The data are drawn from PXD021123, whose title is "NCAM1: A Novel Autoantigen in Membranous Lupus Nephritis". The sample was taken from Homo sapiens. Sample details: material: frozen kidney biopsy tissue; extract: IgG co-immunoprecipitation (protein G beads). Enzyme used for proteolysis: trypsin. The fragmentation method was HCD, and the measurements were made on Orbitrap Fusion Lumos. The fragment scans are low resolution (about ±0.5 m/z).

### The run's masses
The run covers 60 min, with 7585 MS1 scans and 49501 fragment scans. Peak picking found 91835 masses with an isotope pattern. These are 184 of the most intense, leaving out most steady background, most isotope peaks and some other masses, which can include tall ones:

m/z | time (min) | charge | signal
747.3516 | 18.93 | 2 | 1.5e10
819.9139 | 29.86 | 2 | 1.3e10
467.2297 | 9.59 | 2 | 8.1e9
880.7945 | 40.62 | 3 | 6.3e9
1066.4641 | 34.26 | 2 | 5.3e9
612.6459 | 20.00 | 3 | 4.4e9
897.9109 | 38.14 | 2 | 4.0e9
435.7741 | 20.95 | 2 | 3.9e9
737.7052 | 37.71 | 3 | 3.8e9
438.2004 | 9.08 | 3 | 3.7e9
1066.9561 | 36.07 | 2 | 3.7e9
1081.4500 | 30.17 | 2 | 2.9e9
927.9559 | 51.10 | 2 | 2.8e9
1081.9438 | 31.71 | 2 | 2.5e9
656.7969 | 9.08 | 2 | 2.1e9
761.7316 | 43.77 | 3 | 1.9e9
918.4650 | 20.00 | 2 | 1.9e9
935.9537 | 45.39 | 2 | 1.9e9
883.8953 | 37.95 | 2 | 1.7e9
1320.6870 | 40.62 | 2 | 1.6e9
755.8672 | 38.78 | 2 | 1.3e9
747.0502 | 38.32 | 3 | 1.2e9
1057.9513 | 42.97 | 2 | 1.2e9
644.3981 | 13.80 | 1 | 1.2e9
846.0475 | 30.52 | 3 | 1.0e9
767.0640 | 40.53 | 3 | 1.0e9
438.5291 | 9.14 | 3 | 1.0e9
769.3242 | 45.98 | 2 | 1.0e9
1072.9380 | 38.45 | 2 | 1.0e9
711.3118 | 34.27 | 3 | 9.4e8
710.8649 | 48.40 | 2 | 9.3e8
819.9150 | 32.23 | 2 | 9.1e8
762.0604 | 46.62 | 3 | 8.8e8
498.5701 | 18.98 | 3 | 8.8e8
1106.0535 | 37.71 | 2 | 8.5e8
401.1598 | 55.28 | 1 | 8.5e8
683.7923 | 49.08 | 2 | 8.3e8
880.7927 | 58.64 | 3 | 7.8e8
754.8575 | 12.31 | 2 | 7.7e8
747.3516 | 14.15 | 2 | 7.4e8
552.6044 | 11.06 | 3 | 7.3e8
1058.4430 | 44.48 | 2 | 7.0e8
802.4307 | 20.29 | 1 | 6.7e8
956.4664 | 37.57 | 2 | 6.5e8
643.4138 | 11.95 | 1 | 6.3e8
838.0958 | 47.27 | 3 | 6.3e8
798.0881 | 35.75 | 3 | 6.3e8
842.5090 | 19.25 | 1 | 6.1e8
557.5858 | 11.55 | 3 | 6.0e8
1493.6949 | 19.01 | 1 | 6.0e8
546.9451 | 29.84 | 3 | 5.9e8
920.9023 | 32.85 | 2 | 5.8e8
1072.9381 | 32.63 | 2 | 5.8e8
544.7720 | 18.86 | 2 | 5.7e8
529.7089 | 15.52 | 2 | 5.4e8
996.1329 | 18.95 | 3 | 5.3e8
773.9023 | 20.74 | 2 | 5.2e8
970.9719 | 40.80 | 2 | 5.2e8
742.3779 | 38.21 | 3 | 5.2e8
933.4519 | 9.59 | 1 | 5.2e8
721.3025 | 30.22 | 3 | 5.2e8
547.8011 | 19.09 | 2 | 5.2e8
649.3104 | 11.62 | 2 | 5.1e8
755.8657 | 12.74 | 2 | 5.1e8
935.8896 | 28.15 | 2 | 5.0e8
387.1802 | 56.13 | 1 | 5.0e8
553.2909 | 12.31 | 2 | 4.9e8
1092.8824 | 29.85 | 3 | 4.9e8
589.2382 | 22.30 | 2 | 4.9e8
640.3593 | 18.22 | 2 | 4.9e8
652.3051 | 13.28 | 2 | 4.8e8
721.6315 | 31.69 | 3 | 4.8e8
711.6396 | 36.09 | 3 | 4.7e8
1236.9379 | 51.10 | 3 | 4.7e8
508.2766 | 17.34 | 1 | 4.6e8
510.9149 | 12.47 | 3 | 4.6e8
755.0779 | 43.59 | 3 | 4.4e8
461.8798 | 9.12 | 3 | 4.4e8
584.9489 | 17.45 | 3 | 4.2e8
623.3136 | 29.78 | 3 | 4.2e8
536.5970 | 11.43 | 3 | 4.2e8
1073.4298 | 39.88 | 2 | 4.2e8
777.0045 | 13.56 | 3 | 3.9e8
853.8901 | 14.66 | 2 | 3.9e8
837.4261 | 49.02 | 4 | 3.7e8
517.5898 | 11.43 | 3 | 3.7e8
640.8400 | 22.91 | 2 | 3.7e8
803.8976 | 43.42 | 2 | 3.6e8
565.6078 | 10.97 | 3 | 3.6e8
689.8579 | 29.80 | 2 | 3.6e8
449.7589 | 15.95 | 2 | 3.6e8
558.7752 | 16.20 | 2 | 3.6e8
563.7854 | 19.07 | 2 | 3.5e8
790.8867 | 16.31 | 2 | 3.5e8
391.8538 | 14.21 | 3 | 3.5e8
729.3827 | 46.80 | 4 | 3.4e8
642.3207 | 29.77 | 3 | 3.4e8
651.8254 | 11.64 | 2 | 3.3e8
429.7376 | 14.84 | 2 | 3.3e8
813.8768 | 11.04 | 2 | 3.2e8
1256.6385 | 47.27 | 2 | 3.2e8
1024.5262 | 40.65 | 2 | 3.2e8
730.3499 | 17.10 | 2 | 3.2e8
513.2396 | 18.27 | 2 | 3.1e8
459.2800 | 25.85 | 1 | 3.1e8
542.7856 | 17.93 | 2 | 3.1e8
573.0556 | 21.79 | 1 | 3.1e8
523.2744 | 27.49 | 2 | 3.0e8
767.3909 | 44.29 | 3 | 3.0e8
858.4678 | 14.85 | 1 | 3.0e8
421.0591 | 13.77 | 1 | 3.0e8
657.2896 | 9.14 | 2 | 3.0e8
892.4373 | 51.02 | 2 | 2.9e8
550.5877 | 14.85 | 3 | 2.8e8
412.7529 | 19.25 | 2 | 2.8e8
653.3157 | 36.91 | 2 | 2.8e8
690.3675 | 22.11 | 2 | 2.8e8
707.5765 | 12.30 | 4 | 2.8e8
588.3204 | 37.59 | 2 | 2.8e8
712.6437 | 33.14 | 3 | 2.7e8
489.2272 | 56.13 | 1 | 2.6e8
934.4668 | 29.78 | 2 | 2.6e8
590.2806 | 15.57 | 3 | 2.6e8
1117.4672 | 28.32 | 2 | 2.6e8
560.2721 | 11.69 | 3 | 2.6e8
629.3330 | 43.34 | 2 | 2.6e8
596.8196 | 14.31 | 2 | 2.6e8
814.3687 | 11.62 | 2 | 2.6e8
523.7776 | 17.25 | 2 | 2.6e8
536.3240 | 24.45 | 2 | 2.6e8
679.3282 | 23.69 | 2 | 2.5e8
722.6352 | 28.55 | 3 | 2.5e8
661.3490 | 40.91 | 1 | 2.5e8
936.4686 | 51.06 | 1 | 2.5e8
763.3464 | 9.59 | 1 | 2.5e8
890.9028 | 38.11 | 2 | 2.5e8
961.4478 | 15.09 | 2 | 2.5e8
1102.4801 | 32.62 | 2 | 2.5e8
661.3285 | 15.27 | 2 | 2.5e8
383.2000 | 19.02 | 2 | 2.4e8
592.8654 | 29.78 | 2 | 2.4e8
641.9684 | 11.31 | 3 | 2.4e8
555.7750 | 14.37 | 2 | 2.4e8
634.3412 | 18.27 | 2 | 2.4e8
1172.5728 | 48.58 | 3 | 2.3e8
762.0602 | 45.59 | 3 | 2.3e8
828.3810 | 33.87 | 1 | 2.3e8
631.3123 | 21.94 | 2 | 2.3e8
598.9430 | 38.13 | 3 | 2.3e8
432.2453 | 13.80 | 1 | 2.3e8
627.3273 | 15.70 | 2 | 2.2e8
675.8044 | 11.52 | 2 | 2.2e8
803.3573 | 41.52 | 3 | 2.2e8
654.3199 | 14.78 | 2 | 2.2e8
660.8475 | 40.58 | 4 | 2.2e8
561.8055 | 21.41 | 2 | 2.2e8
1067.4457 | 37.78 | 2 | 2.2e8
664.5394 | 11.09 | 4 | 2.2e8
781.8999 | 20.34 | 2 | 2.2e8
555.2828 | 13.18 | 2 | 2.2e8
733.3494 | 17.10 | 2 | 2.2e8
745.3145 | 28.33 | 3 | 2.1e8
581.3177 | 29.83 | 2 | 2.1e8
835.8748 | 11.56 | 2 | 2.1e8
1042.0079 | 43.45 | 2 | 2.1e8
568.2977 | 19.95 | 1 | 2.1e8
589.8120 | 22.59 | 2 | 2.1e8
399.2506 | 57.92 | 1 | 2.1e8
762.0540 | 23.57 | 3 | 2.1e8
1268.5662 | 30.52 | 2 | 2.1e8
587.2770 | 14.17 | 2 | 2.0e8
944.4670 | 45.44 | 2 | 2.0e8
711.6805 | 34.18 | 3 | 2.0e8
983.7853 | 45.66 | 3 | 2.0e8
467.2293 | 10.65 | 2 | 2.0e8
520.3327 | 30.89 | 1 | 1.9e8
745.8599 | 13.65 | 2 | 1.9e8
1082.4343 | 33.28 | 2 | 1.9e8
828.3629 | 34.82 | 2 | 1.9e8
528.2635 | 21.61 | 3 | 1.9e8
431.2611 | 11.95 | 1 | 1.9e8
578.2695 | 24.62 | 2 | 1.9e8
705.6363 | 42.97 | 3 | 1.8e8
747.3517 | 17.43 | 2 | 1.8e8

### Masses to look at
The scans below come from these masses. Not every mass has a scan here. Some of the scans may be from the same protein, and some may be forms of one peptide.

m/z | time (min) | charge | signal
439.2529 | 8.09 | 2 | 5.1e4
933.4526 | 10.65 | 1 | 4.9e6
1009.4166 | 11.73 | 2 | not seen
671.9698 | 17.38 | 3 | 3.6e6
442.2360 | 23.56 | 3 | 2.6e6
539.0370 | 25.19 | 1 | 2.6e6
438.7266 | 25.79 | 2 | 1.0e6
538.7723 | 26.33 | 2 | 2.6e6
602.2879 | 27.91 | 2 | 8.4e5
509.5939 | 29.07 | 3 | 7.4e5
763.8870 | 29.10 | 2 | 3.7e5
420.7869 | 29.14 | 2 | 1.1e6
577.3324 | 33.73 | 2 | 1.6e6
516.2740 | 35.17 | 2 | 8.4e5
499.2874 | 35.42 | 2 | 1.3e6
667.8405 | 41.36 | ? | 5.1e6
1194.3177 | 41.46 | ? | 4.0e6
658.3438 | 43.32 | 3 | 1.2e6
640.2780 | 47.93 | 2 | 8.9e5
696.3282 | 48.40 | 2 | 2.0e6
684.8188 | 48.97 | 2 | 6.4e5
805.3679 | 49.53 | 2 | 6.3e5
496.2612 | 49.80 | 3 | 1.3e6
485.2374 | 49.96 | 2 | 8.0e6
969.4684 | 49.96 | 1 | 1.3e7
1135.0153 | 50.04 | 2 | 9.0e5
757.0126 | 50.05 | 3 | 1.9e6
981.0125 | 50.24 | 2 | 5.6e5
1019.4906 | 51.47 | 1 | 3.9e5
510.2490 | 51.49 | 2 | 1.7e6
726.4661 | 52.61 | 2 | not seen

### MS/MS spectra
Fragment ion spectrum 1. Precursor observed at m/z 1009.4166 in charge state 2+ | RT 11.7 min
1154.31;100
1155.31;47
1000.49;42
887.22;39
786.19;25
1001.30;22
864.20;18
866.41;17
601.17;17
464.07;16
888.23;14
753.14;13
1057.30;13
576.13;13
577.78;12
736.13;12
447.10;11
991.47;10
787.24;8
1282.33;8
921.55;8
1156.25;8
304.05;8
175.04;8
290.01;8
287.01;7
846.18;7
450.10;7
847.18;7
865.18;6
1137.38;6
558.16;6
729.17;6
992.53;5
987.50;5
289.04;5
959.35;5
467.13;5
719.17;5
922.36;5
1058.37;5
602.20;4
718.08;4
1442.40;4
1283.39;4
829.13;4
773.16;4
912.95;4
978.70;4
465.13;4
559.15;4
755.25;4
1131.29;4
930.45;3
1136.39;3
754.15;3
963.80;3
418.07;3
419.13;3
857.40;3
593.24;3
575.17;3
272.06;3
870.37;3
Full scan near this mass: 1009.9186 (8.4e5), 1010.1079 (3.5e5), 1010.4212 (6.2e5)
Rank 1: TGQC(+57.02)EC(+57.02)QPGITGQHC(+57.02)ER
Conf.: 99%
Ions assigned:
* 175.04 = y1
* 304.05 = y2
* 464.07 = y3
* 601.17 = y4
* 729.17 = y5
* 786.19 = y6
* 887.22 = y7
* 1057.30 = y9
* 1154.31 = y10
* 577.78 = y10++
* 1282.33 = y11
* 1442.40 = y12
* 866.41 = y14++
* 930.45 = y15++
* 447.10 = b4
* 576.13 = b5
* 736.13 = b6
* 864.20 = b7
* 1131.29 = b10
* 1136.39 = y10-H2O
* 1137.38 = y10-NH3
* 558.16 = b5-H2O
* 718.08 = b6-H2O
* 719.17 = b6-NH3
* 846.18 = b7-H2O
* 465.13 = y3 13C
* 602.20 = y4 13C
* 787.24 = y6 13C
* 865.18 = b7 13C
* 888.23 = y7 13C
* 1058.37 = y9 13C
* 1155.31 = y10 13C
* 1283.39 = y11 13C

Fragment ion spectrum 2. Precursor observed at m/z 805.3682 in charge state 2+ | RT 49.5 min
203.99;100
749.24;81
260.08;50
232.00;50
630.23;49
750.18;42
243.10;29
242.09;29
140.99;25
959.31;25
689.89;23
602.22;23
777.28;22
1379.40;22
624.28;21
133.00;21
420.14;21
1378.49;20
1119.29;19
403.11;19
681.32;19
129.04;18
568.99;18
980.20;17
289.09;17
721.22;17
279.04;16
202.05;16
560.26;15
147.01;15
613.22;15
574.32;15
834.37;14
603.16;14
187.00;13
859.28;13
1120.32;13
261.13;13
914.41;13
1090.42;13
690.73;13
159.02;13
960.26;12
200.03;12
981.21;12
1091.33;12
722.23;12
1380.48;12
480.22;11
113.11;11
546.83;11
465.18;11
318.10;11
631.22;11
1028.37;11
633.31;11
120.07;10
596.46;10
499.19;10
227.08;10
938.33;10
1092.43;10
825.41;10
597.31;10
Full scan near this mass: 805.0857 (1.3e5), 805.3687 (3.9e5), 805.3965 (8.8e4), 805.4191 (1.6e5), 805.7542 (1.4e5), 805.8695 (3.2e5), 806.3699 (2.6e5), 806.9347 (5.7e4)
Rank 1: C(+57.02)APGYFHFPLC(+57.02)QL
Conf.: 99%
Ions assigned:
* 260.08 = y2
* 420.14 = y3
* 630.23 = y5
* 777.28 = y6
* 914.41 = y7
* 1378.49 = y11
* 689.89 = y11++
* 232.00 = b2
* 980.20 = b8
* 242.09 = y2-H2O
* 403.11 = y3-NH3
* 133.00 = a1
* 203.99 = a2
* 613.22 = y5-NH3 or y9++
* 120.07 = imm. F
* 631.22 = y5 13C
* 981.21 = b8 13C
* 1379.40 = y11 13C

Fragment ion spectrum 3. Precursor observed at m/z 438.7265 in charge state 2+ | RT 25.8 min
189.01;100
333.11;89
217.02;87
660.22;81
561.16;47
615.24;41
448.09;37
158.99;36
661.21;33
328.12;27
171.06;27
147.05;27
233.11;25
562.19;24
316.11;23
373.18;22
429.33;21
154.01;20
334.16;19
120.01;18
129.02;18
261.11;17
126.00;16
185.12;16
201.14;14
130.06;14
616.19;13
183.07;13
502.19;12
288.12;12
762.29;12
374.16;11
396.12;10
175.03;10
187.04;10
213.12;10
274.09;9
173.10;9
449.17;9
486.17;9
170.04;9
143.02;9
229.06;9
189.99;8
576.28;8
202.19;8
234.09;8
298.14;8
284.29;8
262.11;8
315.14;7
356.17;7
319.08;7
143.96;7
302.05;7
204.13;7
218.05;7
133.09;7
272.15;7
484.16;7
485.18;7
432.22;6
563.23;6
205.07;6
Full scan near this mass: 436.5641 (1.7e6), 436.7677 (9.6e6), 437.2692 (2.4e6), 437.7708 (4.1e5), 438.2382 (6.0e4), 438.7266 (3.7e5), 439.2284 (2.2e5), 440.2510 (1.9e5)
Rank 1: SEVLDWK
Conf.: 98%
Ions assigned:
* 147.05 = y1
* 333.11 = y2
* 448.09 = y3
* 561.16 = y4
* 660.22 = y5
* 217.02 = b2
* 316.11 = b3
* 129.02 = y1-H2O
* 315.14 = y2-H2O
* 272.15 = y4-H2O++
* 298.14 = b3-H2O
* 189.01 = a2
* 288.12 = a3
* 158.99 = imm. W
* 449.17 = y3 13C
* 661.21 = y5 13C

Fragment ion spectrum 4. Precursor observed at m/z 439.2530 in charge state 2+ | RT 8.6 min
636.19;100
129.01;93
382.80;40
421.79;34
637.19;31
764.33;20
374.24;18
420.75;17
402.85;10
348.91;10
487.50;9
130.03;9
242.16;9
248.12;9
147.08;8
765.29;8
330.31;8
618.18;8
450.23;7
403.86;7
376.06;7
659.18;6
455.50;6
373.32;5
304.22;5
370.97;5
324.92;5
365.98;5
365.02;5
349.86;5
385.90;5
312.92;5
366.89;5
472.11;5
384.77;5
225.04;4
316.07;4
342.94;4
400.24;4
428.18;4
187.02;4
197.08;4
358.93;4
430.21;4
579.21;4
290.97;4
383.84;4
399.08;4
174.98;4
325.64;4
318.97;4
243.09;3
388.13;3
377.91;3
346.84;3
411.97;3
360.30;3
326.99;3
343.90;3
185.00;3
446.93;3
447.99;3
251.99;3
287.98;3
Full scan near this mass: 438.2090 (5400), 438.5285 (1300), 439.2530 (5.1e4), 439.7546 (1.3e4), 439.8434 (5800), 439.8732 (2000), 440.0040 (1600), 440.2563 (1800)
Rank 1: KLGTETTK
Conf.: 40%
Competing matches: KGLTETTK, 35%
Ions assigned (best match):
* 147.08 = y1
* 248.12 = y2
* 579.21 = y5
* 636.19 = y6
* 242.16 = b2
* 400.24 = b4
* 129.01 = y1-H2O
* 225.04 = b2-NH3
* 637.19 = y6 13C

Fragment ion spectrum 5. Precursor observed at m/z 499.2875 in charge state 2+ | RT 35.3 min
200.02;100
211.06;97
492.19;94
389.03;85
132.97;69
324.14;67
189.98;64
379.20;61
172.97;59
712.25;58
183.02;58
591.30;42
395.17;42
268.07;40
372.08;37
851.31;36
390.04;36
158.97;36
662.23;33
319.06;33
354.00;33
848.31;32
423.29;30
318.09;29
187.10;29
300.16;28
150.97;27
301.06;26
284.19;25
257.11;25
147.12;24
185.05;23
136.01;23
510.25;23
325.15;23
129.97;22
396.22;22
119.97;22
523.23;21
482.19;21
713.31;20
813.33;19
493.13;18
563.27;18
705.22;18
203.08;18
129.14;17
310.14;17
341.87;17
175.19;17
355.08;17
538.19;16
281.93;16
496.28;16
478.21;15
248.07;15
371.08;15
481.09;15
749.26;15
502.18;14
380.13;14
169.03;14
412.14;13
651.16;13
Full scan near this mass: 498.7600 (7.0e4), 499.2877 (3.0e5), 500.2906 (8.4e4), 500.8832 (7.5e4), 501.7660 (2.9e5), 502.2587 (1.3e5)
Rank 1: VSVPLIAQGN
Conf.: 99%
Ions assigned:
* 132.97 = y1
* 189.98 = y2
* 318.09 = y3
* 389.03 = y4
* 502.18 = y5
* 712.25 = y7
* 187.10 = b2
* 496.28 = b5
* 371.08 = y4-H2O
* 169.03 = b2-H2O
* 268.07 = b3-H2O
* 478.21 = b5-H2O
* 591.30 = b6-H2O
* 158.97 = a2
* 713.31 = y7 13C

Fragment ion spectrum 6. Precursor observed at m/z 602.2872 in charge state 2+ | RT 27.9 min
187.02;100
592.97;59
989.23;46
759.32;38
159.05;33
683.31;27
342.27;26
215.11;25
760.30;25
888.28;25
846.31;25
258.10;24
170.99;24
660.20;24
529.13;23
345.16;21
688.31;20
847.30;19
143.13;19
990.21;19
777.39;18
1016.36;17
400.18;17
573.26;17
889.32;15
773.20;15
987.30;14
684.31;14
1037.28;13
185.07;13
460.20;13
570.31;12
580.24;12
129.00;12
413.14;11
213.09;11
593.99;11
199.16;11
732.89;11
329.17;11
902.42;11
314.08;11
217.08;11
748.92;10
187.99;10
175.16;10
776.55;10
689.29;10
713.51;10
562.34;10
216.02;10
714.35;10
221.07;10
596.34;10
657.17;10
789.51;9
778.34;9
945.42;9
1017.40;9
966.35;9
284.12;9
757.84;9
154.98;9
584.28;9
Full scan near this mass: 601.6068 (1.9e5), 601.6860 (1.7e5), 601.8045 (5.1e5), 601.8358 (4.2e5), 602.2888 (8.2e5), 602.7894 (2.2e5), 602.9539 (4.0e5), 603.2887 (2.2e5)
Rank 1: TLSELMSQTGH
Conf.: 99%
Ions assigned:
* 213.09 = y2
* 314.08 = y3
* 529.13 = y5
* 660.20 = y6
* 773.20 = y7
* 902.42 = y8
* 989.23 = y9
* 215.11 = b2
* 284.12 = b3-H2O
* 413.14 = b4-H2O
* 657.17 = b6-H2O
* 187.02 = a2
* 592.97 = prec-H2O++
* 990.21 = y9 13C

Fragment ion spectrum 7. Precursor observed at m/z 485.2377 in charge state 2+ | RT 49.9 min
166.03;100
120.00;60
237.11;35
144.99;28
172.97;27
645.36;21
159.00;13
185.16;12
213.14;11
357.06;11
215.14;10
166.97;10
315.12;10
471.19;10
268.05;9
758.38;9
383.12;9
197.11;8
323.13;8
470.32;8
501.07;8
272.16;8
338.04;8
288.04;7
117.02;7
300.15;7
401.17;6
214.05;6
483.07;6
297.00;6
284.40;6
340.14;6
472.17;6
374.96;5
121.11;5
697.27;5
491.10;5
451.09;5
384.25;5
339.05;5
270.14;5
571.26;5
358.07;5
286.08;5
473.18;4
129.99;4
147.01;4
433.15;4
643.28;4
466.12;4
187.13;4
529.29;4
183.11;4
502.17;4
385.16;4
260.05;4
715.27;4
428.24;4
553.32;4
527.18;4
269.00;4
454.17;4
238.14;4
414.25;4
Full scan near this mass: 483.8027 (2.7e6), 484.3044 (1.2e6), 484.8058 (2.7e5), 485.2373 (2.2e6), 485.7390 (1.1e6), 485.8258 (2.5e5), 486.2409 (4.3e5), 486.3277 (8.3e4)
Rank 1: GSSTWLTAF
Conf.: 99%
Ions assigned:
* 166.03 = y1
* 237.11 = y2
* 338.04 = y3
* 144.99 = b2
* 433.15 = y4-H2O
* 315.12 = b4-H2O
* 501.07 = b5-H2O
* 715.27 = b7-H2O
* 117.02 = a2
* 120.00 = imm. F
* 159.00 = imm. W

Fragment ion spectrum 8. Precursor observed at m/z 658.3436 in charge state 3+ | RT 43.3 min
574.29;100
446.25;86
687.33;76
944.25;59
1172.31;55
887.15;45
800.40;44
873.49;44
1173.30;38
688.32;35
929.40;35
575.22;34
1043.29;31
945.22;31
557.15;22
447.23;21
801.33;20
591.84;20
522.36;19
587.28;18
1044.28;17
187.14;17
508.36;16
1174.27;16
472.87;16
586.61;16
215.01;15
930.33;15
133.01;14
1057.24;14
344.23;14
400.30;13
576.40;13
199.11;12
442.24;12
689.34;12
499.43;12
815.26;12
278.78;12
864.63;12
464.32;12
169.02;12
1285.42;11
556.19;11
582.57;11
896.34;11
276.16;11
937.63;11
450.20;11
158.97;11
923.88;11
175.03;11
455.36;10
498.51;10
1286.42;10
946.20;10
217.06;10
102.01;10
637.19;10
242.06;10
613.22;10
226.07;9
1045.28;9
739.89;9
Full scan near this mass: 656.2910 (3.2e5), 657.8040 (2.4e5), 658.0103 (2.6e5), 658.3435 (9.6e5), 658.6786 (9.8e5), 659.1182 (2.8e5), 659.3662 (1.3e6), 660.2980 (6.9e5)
Rank 1: not identified

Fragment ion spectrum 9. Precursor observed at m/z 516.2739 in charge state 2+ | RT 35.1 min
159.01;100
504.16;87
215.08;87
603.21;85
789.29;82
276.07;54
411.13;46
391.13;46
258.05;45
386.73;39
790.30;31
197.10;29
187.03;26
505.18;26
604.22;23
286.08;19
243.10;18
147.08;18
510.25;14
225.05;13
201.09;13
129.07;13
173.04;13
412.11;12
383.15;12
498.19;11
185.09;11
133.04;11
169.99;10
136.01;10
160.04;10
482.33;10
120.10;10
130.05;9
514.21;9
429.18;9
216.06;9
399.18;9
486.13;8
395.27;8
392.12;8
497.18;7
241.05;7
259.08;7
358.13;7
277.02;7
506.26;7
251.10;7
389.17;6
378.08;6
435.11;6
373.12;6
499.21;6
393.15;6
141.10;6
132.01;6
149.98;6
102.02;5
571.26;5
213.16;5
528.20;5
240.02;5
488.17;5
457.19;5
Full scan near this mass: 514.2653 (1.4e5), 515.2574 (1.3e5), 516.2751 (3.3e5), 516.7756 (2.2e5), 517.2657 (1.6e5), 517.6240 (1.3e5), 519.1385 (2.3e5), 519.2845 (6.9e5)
Rank 1: ELWVIDEK
Conf.: 99%
Ions assigned:
* 147.08 = y1
* 276.07 = y2
* 391.13 = y3
* 504.16 = y4
* 603.21 = y5
* 789.29 = y6
* 395.27 = y6++
* 243.10 = b2
* 429.18 = b3
* 528.20 = b4
* 129.07 = y1-H2O
* 258.05 = y2-H2O
* 373.12 = y3-H2O
* 225.05 = b2-H2O
* 411.13 = b3-H2O
* 510.25 = b4-H2O
* 102.02 = a1
* 215.08 = a2
* 159.01 = imm. W
* 392.12 = y3 13C
* 412.11 = b3-H2O 13C
* 505.18 = y4 13C
* 604.22 = y5 13C
* 790.30 = y6 13C

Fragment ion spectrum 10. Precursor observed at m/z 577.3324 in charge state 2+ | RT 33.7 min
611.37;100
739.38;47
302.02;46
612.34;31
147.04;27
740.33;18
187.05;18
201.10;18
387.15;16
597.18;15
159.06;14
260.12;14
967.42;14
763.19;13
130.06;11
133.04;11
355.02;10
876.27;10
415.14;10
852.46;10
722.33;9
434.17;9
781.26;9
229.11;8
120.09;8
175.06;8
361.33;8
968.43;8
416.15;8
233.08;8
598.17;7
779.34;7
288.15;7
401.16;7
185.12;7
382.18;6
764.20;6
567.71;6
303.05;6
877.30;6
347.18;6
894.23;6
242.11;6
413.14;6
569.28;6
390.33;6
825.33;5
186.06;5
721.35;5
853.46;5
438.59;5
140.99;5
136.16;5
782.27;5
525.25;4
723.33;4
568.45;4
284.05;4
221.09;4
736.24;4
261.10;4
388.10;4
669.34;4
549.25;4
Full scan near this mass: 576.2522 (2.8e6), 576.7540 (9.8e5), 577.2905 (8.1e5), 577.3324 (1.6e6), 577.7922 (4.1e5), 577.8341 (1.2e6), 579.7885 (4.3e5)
Rank 1: GEDIQPLLIR
Conf.: 99%
Ions assigned:
* 175.06 = y1
* 288.15 = y2
* 401.16 = y3
* 611.37 = y5
* 739.38 = y6
* 852.46 = y7
* 967.42 = y8
* 187.05 = b2
* 302.02 = b3
* 415.14 = b4
* 722.33 = y6-NH3
* 284.05 = b3-H2O
* 525.25 = b5-H2O
* 736.24 = b7-NH3
* 159.06 = a2
* 387.15 = a4
* 612.34 = y5 13C
* 723.33 = y6-NH3 13C
* 740.33 = y6 13C
* 853.46 = y7 13C
* 968.43 = y8 13C

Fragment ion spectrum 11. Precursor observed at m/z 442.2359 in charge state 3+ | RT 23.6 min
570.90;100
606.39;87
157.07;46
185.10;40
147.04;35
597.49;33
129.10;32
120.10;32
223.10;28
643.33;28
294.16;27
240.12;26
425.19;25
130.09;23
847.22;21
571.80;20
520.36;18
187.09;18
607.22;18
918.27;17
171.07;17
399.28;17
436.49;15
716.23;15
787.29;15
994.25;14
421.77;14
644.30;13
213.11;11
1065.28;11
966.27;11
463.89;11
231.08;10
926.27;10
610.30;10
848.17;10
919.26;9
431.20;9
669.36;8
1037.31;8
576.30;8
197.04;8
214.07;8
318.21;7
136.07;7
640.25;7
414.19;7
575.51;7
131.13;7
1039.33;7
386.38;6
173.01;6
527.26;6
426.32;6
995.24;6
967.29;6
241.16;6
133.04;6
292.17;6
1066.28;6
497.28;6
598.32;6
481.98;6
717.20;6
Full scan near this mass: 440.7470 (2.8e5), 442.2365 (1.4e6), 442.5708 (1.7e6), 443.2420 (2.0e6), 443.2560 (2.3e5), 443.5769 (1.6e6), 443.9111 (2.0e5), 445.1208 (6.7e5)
Rank 1: LATIERSEMFK
Conf.: 99%
Ions assigned:
* 147.04 = y1
* 294.16 = y2
* 425.19 = y3
* 213.11 = y3++
* 926.27 = y7
* 463.89 = y7++
* 520.36 = y8++
* 570.90 = y9++
* 606.39 = y10++
* 185.10 = b2
* 386.38 = b7++
* 129.10 = y1-H2O
* 597.49 = y10-H2O++
* 157.07 = a2
* 399.28 = b4 or y6++
* 436.49 = prec-H2O+++
* 120.10 = imm. F
* 426.32 = y3 13C

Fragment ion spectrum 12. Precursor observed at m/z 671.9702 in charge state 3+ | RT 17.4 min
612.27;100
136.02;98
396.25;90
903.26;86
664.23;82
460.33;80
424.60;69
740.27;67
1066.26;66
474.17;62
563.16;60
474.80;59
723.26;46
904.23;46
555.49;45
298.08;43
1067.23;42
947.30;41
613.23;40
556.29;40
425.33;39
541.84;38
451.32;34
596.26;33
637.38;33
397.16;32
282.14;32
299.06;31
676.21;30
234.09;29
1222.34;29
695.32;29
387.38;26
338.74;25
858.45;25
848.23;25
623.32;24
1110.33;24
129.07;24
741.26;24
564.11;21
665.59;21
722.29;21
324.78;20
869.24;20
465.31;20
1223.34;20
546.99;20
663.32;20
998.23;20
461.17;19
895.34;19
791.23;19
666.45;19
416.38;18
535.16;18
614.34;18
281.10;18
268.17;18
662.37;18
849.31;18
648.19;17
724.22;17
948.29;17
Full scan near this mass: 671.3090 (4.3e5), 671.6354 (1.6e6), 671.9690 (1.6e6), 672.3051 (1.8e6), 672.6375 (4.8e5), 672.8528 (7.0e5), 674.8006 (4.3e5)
Rank 1: TSMGGTQQQFVEGVRMEE
Conf.: 75%
Ions assigned:
* 425.33 = y7++
* 474.80 = y8++
* 612.27 = y10++
* 740.27 = y12++
* 848.23 = y15++
* 535.16 = b6
* 460.33 = b9++
* 1066.26 = b10
* 648.19 = b12++
* 869.24 = b16++
* 451.32 = b9-H2O++
* 663.32 = y5 or b7
* 676.21 = b13++ or y11++
* 791.23 = b8 or y13++
* 1067.23 = b10 13C

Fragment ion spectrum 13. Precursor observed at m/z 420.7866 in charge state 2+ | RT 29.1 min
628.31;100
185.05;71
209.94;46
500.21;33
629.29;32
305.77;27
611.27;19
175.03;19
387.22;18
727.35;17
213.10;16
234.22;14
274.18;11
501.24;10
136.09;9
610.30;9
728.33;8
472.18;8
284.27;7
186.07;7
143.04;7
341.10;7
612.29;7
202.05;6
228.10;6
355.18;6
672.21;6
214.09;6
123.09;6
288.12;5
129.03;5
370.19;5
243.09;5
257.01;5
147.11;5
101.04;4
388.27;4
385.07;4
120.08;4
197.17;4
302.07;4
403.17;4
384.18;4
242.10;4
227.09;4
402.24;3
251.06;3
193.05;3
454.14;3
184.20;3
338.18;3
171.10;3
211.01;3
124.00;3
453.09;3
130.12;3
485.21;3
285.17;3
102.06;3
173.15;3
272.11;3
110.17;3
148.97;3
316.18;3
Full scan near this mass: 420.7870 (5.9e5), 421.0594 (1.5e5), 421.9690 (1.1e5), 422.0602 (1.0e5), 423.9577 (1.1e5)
Rank 1: LVQLLVR
Conf.: 99%
Ions assigned:
* 175.03 = y1
* 274.18 = y2
* 387.22 = y3
* 500.21 = y4
* 628.31 = y5
* 727.35 = y6
* 213.10 = b2
* 341.10 = b3
* 454.14 = b4
* 370.19 = y3-NH3
* 610.30 = y5-H2O
* 611.27 = y5-NH3
* 185.05 = a2
* 388.27 = y3 13C
* 501.24 = y4 13C
* 612.29 = y5-NH3 13C
* 629.29 = y5 13C
* 728.33 = y6 13C

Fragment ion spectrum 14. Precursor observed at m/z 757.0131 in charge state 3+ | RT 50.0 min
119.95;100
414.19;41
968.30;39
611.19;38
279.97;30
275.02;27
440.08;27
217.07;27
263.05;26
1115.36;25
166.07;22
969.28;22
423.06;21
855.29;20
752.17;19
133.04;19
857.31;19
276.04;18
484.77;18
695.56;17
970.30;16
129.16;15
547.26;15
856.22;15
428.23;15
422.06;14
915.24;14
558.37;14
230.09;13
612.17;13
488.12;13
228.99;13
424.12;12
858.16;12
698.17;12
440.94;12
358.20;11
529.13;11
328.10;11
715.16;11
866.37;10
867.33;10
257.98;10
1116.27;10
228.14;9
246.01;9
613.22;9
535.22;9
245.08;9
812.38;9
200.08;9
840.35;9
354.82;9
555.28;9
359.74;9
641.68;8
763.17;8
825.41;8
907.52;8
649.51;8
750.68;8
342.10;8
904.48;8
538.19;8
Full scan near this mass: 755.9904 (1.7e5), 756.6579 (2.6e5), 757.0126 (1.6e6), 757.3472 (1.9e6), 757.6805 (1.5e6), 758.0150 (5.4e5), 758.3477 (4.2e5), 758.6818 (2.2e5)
Rank 1: KFSTM(+15.99)PFLFC(+57.02)NINNVC(+57.02)NF
Conf.: 95%
Ions assigned:
* 166.07 = y1
* 279.97 = y2
* 440.08 = y3
* 611.19 = b5
* 354.82 = b6++
* 855.29 = b7
* 428.23 = b7++
* 968.30 = b8
* 484.77 = b8++
* 1115.36 = b9
* 558.37 = b9++
* 695.56 = b11++
* 915.24 = b15++
* 422.06 = y3-H2O
* 423.06 = y3-NH3
* 119.95 = imm. F
* 612.17 = b5 13C
* 969.28 = b8 13C
* 1116.27 = b9 13C

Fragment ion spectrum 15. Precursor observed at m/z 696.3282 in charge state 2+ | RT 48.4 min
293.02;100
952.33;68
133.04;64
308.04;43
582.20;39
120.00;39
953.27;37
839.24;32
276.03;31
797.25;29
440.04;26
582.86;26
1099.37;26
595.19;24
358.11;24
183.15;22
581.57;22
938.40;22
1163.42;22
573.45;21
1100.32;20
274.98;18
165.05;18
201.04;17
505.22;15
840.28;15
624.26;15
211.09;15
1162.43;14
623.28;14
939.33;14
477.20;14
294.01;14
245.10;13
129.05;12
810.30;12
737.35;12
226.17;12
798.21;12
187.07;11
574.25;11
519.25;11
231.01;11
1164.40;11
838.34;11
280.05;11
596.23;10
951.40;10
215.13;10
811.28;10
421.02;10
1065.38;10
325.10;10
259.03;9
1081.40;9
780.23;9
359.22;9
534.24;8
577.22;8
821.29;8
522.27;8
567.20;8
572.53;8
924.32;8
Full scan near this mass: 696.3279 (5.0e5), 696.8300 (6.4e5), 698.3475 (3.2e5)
Rank 1: KFSTMPFLFC(+57.02)N
Conf.: 99%
Ions assigned:
* 133.04 = y1
* 293.02 = y2
* 440.04 = y3
* 797.25 = y6
* 276.03 = b2
* 595.19 = b5
* 839.24 = b7
* 952.33 = b8
* 274.98 = y2-H2O
* 780.23 = y6-NH3
* 259.03 = b2-NH3
* 577.22 = b5-H2O
* 821.29 = b7-H2O
* 1081.40 = b9-H2O
* 567.20 = a5
* 924.32 = a8
* 1099.37 = b9 or y9-NH3
* 120.00 = imm. F
* 596.23 = b5 13C
* 798.21 = y6 13C
* 840.28 = b7 13C
* 953.27 = b8 13C

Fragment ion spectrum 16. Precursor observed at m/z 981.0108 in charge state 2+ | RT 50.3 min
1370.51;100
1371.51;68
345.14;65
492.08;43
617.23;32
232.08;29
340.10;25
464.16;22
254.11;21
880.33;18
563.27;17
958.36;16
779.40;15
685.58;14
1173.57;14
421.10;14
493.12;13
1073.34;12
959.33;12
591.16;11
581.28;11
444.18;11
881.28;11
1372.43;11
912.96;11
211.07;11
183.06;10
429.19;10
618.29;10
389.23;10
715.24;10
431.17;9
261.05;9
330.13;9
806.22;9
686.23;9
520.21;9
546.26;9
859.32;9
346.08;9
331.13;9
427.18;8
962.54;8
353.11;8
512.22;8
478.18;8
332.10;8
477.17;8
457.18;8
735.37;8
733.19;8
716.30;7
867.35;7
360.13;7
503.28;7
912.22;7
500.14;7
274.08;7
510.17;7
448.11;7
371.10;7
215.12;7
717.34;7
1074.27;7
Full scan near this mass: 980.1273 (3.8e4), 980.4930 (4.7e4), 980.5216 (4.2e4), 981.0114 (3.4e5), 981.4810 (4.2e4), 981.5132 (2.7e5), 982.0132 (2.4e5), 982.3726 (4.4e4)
Rank 1: AC(+57.02)LFVPSIDVLN(+0.98)QNTLR
Conf.: 50%
Competing matches: AC(+57.02)LFVPSIDVLNQ(+0.98)NTLR, 35%; AC(+57.02)LFVPSIDVLNQN(+0.98)TLR, 10%
Ions assigned (best match):
* 389.23 = y3
* 503.28 = y4
* 859.32 = y7
* 958.36 = y8
* 1073.34 = y9
* 1370.51 = y12
* 735.37 = y13++
* 232.08 = b2
* 345.14 = b3
* 492.08 = b4
* 591.16 = b5
* 371.10 = y3-H2O
* 464.16 = a4
* 563.27 = a5
* 493.12 = b4 13C
* 959.33 = y8 13C
* 1074.27 = y9 13C
* 1371.51 = y12 13C

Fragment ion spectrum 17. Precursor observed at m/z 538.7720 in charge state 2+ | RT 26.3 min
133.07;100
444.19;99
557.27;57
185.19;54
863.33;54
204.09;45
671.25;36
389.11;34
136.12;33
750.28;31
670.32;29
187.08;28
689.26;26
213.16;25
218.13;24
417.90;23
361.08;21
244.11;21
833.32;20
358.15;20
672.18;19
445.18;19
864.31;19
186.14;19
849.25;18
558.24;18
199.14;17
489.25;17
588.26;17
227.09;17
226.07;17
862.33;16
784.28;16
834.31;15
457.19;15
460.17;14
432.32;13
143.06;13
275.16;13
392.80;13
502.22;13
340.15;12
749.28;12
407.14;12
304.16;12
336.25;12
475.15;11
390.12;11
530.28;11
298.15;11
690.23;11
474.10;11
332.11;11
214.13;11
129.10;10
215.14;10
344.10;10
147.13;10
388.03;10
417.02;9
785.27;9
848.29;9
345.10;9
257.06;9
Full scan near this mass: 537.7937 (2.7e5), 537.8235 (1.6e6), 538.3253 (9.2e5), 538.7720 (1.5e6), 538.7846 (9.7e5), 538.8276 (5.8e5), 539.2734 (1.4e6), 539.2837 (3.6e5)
Rank 1: NEGGFQSIPK
Conf.: 70%
Ions assigned:
* 147.13 = y1
* 444.19 = y4
* 389.11 = y7++
* 358.15 = b4
* 226.07 = b2-H2O or y2-H2O
* 227.09 = y2-NH3 or b2-NH3
* 244.11 = y2 or b2
* 340.15 = y3-NH3 or b4-H2O
* 833.32 = b8 or y8
* 445.18 = y4 13C

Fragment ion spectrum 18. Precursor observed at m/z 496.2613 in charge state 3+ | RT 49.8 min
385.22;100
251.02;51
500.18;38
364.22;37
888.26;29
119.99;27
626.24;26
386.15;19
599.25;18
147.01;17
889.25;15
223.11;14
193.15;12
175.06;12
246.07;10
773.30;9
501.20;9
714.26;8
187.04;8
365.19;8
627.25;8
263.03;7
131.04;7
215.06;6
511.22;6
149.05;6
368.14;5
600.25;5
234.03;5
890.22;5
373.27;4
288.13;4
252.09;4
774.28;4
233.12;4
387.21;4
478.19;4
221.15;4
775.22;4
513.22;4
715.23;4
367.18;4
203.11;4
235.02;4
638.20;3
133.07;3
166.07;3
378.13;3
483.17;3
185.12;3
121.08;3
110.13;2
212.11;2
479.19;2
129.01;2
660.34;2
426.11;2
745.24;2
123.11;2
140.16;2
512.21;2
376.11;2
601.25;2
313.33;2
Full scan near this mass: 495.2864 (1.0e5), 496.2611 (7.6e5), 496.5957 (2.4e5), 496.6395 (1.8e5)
Rank 1: LHIFDFDVDPLR
Conf.: 99%
Ions assigned:
* 175.06 = y1
* 288.13 = y2
* 385.22 = y3
* 193.15 = y3++
* 500.18 = y4
* 599.25 = y5
* 714.26 = y6
* 251.02 = b2
* 364.22 = b3
* 511.22 = b4
* 626.24 = b5
* 773.30 = b6
* 888.26 = b7
* 367.18 = y3-H2O
* 368.14 = y3-NH3
* 233.12 = b2-H2O
* 223.11 = a2
* 110.13 = imm. H
* 119.99 = imm. F
* 365.19 = b3 13C
* 386.15 = y3 13C
* 501.20 = y4 13C
* 512.21 = b4 13C
* 627.25 = b5 13C
* 715.23 = y6 13C
* 774.28 = b6 13C
* 889.25 = b7 13C

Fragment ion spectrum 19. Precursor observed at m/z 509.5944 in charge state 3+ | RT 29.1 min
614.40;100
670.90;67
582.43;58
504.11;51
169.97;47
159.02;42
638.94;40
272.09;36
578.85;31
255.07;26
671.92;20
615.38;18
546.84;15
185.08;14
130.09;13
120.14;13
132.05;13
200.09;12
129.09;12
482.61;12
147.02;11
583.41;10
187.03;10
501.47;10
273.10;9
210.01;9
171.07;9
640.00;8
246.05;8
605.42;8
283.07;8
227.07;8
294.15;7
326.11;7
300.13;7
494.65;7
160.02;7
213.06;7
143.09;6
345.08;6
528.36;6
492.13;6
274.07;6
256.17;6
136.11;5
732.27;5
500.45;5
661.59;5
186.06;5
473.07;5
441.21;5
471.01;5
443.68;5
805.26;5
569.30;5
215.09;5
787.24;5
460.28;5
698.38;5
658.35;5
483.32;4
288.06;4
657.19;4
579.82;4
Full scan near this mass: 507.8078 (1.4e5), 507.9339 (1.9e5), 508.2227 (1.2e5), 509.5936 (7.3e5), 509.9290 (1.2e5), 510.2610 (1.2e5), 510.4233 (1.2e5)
Rank 1: WLATIERSEM(+15.99)FK
Conf.: 99%
Ions assigned:
* 147.02 = y1
* 294.15 = y2
* 441.21 = y3
* 657.19 = y5
* 528.36 = y8++
* 578.85 = y9++
* 614.40 = y10++
* 670.90 = y11++
* 300.13 = b2
* 129.09 = y1-H2O
* 130.09 = y1-NH3
* 272.09 = a2 or y6+++
* 120.14 = imm. F
* 159.02 = imm. W

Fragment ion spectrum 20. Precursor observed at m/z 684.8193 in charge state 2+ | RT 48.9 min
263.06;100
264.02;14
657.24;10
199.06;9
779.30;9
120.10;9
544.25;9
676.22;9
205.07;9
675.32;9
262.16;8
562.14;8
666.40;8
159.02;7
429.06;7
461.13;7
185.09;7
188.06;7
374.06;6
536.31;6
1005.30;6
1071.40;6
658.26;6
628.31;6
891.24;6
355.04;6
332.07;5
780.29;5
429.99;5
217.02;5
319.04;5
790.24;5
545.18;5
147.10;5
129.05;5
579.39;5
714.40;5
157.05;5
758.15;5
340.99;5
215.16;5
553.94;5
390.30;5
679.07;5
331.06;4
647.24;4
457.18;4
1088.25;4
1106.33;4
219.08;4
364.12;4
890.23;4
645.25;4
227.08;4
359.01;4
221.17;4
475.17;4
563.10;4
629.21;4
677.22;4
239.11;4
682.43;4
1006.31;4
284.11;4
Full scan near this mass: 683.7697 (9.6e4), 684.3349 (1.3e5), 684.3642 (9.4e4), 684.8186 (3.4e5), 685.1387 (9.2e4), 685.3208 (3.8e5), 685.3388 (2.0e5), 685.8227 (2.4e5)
Rank 1: SPFETITDNTPF
Conf.: 99%
Ions assigned:
* 263.06 = y2
* 364.12 = y3
* 185.09 = b2
* 332.07 = b3
* 562.14 = b5
* 675.32 = b6
* 1005.30 = b9
* 1106.33 = b10
* 790.24 = y7-NH3
* 544.25 = b5-H2O
* 657.24 = b6-H2O
* 157.05 = a2
* 120.10 = imm. F
* 563.10 = b5 13C
* 1006.31 = b9 13C

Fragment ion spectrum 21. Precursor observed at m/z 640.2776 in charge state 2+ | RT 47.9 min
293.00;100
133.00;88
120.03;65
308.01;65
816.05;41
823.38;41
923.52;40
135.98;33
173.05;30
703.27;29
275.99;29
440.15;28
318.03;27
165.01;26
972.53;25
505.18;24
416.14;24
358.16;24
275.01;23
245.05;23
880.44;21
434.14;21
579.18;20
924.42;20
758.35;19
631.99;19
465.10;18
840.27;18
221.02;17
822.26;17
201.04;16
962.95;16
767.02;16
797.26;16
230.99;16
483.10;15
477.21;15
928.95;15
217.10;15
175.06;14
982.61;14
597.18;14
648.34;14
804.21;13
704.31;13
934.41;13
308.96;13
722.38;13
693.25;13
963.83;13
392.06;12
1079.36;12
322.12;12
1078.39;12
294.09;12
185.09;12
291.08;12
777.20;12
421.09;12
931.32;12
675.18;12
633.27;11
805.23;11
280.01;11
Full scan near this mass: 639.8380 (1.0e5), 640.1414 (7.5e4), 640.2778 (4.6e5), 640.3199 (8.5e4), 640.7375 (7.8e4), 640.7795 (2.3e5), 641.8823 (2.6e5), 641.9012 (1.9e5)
Relative to scan 15, this peptide measures about 112.10 Da lighter. Shared peaks include scan 15's y1, y2, y3 and y6. Shifted by that mass: scan 15's b5 to 483.10 (b4 here), b8 to 840.27 (b7 here).
Rank 1: FSTM(+15.99)PFLFC(+57.02)N
Conf.: 75%
Ions assigned:
* 133.00 = y1
* 293.00 = y2
* 440.15 = y3
* 797.26 = y6
* 483.10 = b4
* 840.27 = b7
* 275.01 = y2-H2O
* 275.99 = y2-NH3
* 217.10 = b2-H2O
* 318.03 = b3-H2O
* 465.10 = b4-H2O
* 822.26 = b7-H2O
* 308.01 = a3

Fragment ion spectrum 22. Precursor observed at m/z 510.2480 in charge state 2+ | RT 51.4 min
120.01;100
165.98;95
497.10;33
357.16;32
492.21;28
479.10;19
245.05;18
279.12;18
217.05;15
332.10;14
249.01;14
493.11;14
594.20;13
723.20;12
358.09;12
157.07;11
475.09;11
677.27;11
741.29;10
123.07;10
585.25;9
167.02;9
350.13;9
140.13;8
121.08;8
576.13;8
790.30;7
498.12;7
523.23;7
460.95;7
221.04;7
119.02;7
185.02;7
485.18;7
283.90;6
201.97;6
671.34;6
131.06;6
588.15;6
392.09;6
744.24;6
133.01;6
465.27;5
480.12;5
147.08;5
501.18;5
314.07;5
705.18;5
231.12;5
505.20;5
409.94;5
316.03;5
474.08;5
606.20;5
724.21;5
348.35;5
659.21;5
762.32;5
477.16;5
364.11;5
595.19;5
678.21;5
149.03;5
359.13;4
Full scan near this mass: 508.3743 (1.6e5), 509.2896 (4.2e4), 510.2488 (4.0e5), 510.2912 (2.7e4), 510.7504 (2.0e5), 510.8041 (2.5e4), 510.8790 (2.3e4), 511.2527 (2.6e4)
Rank 1: FTTM(+15.99)PFLF
Conf.: 99%
Ions assigned:
* 165.98 = y1
* 279.12 = y2
* 523.23 = y4
* 249.01 = b2
* 350.13 = b3
* 497.10 = b4
* 594.20 = b5
* 741.29 = b6
* 505.20 = y4-H2O
* 231.12 = b2-H2O
* 332.10 = b3-H2O
* 479.10 = b4-H2O
* 576.13 = b5-H2O
* 723.20 = b6-H2O
* 221.04 = a2
* 480.12 = b4-H2O 13C
* 498.12 = b4 13C
* 595.19 = b5 13C
* 724.21 = b6-H2O 13C

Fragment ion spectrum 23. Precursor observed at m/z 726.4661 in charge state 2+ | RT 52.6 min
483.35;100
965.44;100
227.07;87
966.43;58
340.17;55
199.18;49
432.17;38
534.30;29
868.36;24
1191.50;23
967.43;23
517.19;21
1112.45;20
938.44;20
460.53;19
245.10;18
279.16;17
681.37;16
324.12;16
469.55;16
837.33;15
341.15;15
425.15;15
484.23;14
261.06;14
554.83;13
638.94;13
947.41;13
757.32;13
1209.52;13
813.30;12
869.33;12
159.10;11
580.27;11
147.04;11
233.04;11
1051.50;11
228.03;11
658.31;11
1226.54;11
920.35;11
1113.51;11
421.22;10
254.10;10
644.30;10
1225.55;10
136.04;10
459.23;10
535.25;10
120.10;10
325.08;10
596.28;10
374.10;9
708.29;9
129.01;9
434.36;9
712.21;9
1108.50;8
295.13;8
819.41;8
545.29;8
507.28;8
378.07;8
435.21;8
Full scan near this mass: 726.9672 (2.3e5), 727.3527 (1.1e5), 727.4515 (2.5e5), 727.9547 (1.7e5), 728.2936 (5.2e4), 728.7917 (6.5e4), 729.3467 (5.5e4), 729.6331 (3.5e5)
Rank 1: IILFPPLLIPTSK
Conf.: 99%
Ions assigned:
* 147.04 = y1
* 432.17 = y4
* 545.29 = y5
* 658.31 = y6
* 868.36 = y8
* 965.44 = y9
* 483.35 = y9++
* 1112.45 = y10
* 1225.55 = y11
* 227.07 = b2
* 340.17 = b3
* 681.37 = b6
* 129.01 = y1-H2O
* 199.18 = a2
* 459.23 = a4
* 120.10 = imm. F
* 869.33 = y8 13C
* 966.43 = y9 13C
* 1113.51 = y10 13C

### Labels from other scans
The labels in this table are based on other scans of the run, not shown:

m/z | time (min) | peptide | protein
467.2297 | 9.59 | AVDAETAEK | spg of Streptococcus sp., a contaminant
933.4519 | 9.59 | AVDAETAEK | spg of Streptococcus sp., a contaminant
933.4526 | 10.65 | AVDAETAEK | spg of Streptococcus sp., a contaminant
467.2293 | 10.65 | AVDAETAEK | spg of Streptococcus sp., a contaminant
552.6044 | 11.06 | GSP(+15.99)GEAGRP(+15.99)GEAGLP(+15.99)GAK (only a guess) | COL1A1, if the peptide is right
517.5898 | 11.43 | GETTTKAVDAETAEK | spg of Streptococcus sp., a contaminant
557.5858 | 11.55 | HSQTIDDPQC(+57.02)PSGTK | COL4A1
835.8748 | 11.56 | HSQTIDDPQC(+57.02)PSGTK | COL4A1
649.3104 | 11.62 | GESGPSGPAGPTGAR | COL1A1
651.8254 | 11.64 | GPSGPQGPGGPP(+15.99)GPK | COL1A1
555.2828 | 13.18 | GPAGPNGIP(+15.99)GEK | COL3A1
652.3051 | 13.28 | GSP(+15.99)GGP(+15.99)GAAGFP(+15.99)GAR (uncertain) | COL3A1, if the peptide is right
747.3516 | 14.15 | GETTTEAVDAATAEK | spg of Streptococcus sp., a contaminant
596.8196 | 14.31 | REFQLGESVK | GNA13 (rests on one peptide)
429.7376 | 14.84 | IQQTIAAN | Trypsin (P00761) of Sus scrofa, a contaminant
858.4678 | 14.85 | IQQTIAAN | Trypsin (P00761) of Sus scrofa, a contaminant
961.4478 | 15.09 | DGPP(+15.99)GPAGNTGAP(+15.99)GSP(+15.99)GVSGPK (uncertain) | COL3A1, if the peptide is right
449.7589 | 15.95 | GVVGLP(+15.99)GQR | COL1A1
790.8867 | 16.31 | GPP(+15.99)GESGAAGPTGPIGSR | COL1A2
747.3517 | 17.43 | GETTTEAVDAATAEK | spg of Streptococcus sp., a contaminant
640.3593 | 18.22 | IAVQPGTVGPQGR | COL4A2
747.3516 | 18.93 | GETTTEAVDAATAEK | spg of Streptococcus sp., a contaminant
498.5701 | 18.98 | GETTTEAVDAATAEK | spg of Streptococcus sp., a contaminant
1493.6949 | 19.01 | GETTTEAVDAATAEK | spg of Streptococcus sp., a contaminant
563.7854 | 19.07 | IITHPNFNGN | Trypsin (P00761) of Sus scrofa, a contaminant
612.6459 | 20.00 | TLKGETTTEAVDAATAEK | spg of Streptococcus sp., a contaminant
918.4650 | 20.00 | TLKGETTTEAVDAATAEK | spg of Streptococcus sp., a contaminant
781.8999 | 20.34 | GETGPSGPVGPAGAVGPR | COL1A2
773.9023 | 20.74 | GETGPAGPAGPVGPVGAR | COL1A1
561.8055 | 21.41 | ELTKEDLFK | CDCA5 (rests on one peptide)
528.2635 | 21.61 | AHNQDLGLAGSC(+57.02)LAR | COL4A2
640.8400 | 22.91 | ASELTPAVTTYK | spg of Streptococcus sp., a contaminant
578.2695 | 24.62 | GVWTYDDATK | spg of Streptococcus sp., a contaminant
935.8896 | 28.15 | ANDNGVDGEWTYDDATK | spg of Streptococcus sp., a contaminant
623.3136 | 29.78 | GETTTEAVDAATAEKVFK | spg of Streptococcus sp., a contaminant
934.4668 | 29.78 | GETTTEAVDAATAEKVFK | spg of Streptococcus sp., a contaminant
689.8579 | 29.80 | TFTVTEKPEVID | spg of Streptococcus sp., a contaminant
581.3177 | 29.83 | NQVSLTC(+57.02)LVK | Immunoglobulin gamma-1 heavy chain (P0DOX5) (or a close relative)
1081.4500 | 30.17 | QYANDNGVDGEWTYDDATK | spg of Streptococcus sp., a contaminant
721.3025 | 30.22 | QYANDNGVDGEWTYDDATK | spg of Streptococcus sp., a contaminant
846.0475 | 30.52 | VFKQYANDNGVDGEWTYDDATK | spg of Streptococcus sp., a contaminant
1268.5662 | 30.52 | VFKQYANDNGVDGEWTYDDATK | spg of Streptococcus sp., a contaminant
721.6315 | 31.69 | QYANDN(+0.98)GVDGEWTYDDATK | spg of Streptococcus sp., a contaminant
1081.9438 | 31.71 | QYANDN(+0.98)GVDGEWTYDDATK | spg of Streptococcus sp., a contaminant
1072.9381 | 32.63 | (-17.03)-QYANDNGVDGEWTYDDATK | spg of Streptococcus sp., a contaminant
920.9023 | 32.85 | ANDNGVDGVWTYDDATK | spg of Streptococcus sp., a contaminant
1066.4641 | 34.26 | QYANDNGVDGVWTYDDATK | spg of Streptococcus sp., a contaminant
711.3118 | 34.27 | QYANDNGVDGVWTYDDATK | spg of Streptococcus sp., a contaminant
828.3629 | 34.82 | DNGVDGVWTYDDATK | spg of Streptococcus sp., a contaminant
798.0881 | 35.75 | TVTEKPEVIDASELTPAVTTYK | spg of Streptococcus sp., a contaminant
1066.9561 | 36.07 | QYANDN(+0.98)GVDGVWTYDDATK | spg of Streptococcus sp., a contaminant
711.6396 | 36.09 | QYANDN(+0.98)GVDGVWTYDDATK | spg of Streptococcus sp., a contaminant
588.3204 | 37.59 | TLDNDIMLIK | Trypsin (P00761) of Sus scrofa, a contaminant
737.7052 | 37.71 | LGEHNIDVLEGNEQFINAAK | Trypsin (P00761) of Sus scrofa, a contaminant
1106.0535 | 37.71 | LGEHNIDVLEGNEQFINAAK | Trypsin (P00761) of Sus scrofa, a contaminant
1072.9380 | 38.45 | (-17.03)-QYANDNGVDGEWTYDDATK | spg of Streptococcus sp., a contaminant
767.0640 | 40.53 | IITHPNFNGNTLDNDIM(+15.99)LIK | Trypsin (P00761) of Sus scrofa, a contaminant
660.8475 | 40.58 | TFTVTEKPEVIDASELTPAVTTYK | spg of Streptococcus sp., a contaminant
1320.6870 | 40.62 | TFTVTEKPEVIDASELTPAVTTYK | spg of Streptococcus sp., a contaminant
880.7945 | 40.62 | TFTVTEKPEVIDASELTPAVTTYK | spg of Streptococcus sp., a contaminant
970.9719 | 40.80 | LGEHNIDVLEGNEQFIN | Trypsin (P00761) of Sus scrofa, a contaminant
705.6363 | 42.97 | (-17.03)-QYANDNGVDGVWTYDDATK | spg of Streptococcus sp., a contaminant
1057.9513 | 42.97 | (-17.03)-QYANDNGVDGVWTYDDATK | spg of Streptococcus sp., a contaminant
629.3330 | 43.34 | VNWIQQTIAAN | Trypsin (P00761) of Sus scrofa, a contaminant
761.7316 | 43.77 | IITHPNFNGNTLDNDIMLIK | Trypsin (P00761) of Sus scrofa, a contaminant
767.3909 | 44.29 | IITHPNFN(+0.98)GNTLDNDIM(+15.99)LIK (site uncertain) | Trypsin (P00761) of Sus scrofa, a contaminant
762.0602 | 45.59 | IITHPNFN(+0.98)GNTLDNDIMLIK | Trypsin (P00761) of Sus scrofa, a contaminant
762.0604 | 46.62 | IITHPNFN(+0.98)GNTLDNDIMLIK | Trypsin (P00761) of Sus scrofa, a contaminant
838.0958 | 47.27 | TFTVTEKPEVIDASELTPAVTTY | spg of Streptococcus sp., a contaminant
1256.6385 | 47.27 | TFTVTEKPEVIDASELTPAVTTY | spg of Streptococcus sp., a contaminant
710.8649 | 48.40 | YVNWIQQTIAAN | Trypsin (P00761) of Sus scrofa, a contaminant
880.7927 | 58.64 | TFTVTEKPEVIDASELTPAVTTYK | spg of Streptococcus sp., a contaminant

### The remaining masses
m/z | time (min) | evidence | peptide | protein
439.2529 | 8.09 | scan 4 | KLGTETTK (only a guess) | -
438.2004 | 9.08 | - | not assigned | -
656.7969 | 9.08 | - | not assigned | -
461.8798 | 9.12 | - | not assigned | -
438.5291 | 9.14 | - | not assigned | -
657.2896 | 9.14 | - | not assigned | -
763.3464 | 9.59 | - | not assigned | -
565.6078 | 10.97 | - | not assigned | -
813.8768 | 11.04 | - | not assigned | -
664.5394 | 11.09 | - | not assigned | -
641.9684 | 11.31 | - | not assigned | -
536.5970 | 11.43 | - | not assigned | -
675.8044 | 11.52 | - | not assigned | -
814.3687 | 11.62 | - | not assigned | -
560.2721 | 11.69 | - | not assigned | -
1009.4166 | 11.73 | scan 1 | TGQC(+57.02)EC(+57.02)QPGITGQHC(+57.02)ER | LAMC1
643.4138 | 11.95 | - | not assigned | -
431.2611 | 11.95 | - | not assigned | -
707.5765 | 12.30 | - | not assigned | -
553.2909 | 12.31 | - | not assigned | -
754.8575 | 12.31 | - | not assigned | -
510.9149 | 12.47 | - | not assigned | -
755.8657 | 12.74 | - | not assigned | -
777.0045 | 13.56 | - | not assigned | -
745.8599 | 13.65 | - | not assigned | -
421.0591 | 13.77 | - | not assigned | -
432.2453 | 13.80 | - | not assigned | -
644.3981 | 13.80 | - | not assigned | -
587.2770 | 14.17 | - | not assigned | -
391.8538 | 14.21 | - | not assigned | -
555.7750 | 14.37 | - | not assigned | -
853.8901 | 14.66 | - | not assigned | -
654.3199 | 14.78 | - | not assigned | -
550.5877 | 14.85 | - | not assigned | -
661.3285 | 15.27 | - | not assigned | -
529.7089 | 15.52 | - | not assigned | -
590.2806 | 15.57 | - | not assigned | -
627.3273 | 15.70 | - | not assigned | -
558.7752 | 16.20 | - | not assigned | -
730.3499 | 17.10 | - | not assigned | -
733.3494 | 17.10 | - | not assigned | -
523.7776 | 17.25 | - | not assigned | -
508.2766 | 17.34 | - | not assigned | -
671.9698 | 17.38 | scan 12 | TSMGGTQQQFVEGVRMEE (uncertain) | CTNNB1, if the peptide is right
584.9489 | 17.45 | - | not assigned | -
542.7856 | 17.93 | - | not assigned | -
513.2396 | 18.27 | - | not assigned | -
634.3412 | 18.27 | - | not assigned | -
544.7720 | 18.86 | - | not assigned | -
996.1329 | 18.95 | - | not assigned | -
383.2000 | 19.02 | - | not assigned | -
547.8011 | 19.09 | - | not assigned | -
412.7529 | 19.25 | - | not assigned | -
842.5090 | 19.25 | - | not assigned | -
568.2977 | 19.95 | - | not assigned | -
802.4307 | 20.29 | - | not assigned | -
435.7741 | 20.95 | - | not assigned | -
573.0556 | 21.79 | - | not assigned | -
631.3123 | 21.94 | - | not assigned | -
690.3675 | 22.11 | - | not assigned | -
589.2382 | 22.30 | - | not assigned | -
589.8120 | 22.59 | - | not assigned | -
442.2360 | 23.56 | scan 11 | LATIERSEMFK | COL4A1
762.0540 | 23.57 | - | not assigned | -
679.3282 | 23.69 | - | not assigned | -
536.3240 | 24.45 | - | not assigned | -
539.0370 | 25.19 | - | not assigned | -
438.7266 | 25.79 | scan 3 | SEVLDWK | EXT2
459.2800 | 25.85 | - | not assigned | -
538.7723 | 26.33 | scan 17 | NEGGFQSIPK (uncertain) | ETFDH, if the peptide is right
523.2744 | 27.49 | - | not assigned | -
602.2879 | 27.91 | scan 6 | TLSELMSQTGH | LAMA5
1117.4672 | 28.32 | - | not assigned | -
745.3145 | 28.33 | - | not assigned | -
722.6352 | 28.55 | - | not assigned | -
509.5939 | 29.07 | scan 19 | WLATIERSEM(+15.99)FK | COL4A1
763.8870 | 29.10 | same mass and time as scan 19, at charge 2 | WLATIERSEM(+15.99)FK | COL4A1
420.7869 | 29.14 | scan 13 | LVQLLVR | CTNNB1 (or a close relative)
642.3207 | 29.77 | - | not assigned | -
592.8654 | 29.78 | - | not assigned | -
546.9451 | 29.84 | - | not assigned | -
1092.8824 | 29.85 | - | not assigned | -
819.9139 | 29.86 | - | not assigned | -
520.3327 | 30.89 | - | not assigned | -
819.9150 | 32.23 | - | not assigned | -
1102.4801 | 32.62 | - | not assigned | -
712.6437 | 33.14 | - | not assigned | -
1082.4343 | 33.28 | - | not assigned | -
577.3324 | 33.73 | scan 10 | GEDIQPLLIR | SLC5A12
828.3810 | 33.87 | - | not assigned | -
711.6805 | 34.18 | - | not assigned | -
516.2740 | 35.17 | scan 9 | ELWVIDEK | ETFDH
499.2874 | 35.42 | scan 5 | VSVPLIAQGN | LAMC1
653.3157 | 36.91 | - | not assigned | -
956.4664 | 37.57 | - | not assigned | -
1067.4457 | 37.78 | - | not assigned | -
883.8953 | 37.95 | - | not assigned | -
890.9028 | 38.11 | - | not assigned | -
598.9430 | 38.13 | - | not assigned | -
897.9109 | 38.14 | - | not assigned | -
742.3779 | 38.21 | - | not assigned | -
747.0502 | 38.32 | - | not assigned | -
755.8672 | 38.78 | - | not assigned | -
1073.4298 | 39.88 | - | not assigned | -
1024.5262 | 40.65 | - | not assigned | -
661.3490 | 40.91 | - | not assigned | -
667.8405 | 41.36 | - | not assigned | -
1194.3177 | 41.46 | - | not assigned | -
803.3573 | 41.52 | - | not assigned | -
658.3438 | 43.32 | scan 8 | not assigned | -
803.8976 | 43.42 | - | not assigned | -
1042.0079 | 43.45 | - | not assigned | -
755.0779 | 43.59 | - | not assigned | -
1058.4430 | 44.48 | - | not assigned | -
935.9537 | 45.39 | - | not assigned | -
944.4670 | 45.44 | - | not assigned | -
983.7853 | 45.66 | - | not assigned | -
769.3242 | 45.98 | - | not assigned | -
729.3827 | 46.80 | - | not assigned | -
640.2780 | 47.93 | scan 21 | FSTM(+15.99)PFLFC(+57.02)N (uncertain) | COL4A1, if the peptide is right
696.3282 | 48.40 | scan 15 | KFSTMPFLFC(+57.02)N | COL4A1
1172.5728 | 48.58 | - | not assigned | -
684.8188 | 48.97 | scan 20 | SPFETITDNTPF | FRAS1
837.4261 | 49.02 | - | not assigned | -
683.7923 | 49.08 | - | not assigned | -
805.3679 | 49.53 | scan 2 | C(+57.02)APGYFHFPLC(+57.02)QL | LAMA5
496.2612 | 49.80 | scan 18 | LHIFDFDVDPLR | SLC5A12
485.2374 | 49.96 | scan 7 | GSSTWLTAF | C4B
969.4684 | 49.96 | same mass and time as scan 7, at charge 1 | GSSTWLTAF | C4B
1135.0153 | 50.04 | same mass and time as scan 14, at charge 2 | KFSTM(+15.99)PFLFC(+57.02)NINNVC(+57.02)NF | COL4A1
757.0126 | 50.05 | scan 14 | KFSTM(+15.99)PFLFC(+57.02)NINNVC(+57.02)NF | COL4A1
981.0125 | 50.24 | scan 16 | AC(+57.02)LFVPSIDVLN(+0.98)QNTLR (site uncertain) | EXT2
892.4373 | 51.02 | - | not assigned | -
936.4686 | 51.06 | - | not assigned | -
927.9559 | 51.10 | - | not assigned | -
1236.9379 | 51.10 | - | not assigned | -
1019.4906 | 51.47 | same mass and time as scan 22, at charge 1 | FTTM(+15.99)PFLF | COL4A3
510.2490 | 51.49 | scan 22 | FTTM(+15.99)PFLF | COL4A3
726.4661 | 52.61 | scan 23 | IILFPPLLIPTSK | MT-ATP6
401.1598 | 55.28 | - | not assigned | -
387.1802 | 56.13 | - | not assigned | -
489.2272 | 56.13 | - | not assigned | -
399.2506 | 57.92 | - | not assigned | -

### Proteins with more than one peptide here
- Scans 1 and 5: 2 peptides of Laminin subunit gamma-1 (LAMC1, P11047). These scans cover residues 604-613 and 951-967 of its 1609 residues.
- Scans 2 and 6: 2 peptides of Laminin subunit alpha-5 (LAMA5, O15230). These scans cover residues 574-586 and 2288-2298 of its 3695 residues.
- Scans 3 and 16: 2 peptides of Exostosin-2 (EXT2, Q93063). These scans cover residues 150-166 and 353-359 of its 718 residues.
- Scans 10 and 18: 2 peptides of Sodium-coupled monocarboxylate transporter 2 (SLC5A12, Q1EHB4). These scans cover residues 223-234 and 531-540 of its 618 residues.
- Scans 11, 14, 15 and 19: 4 peptides of Collagen alpha-1(IV) chain (COL4A1, P02462). These scans cover residues 1496-1513 and 1632-1643 of its 1669 residues. Scan 21 may belong here too.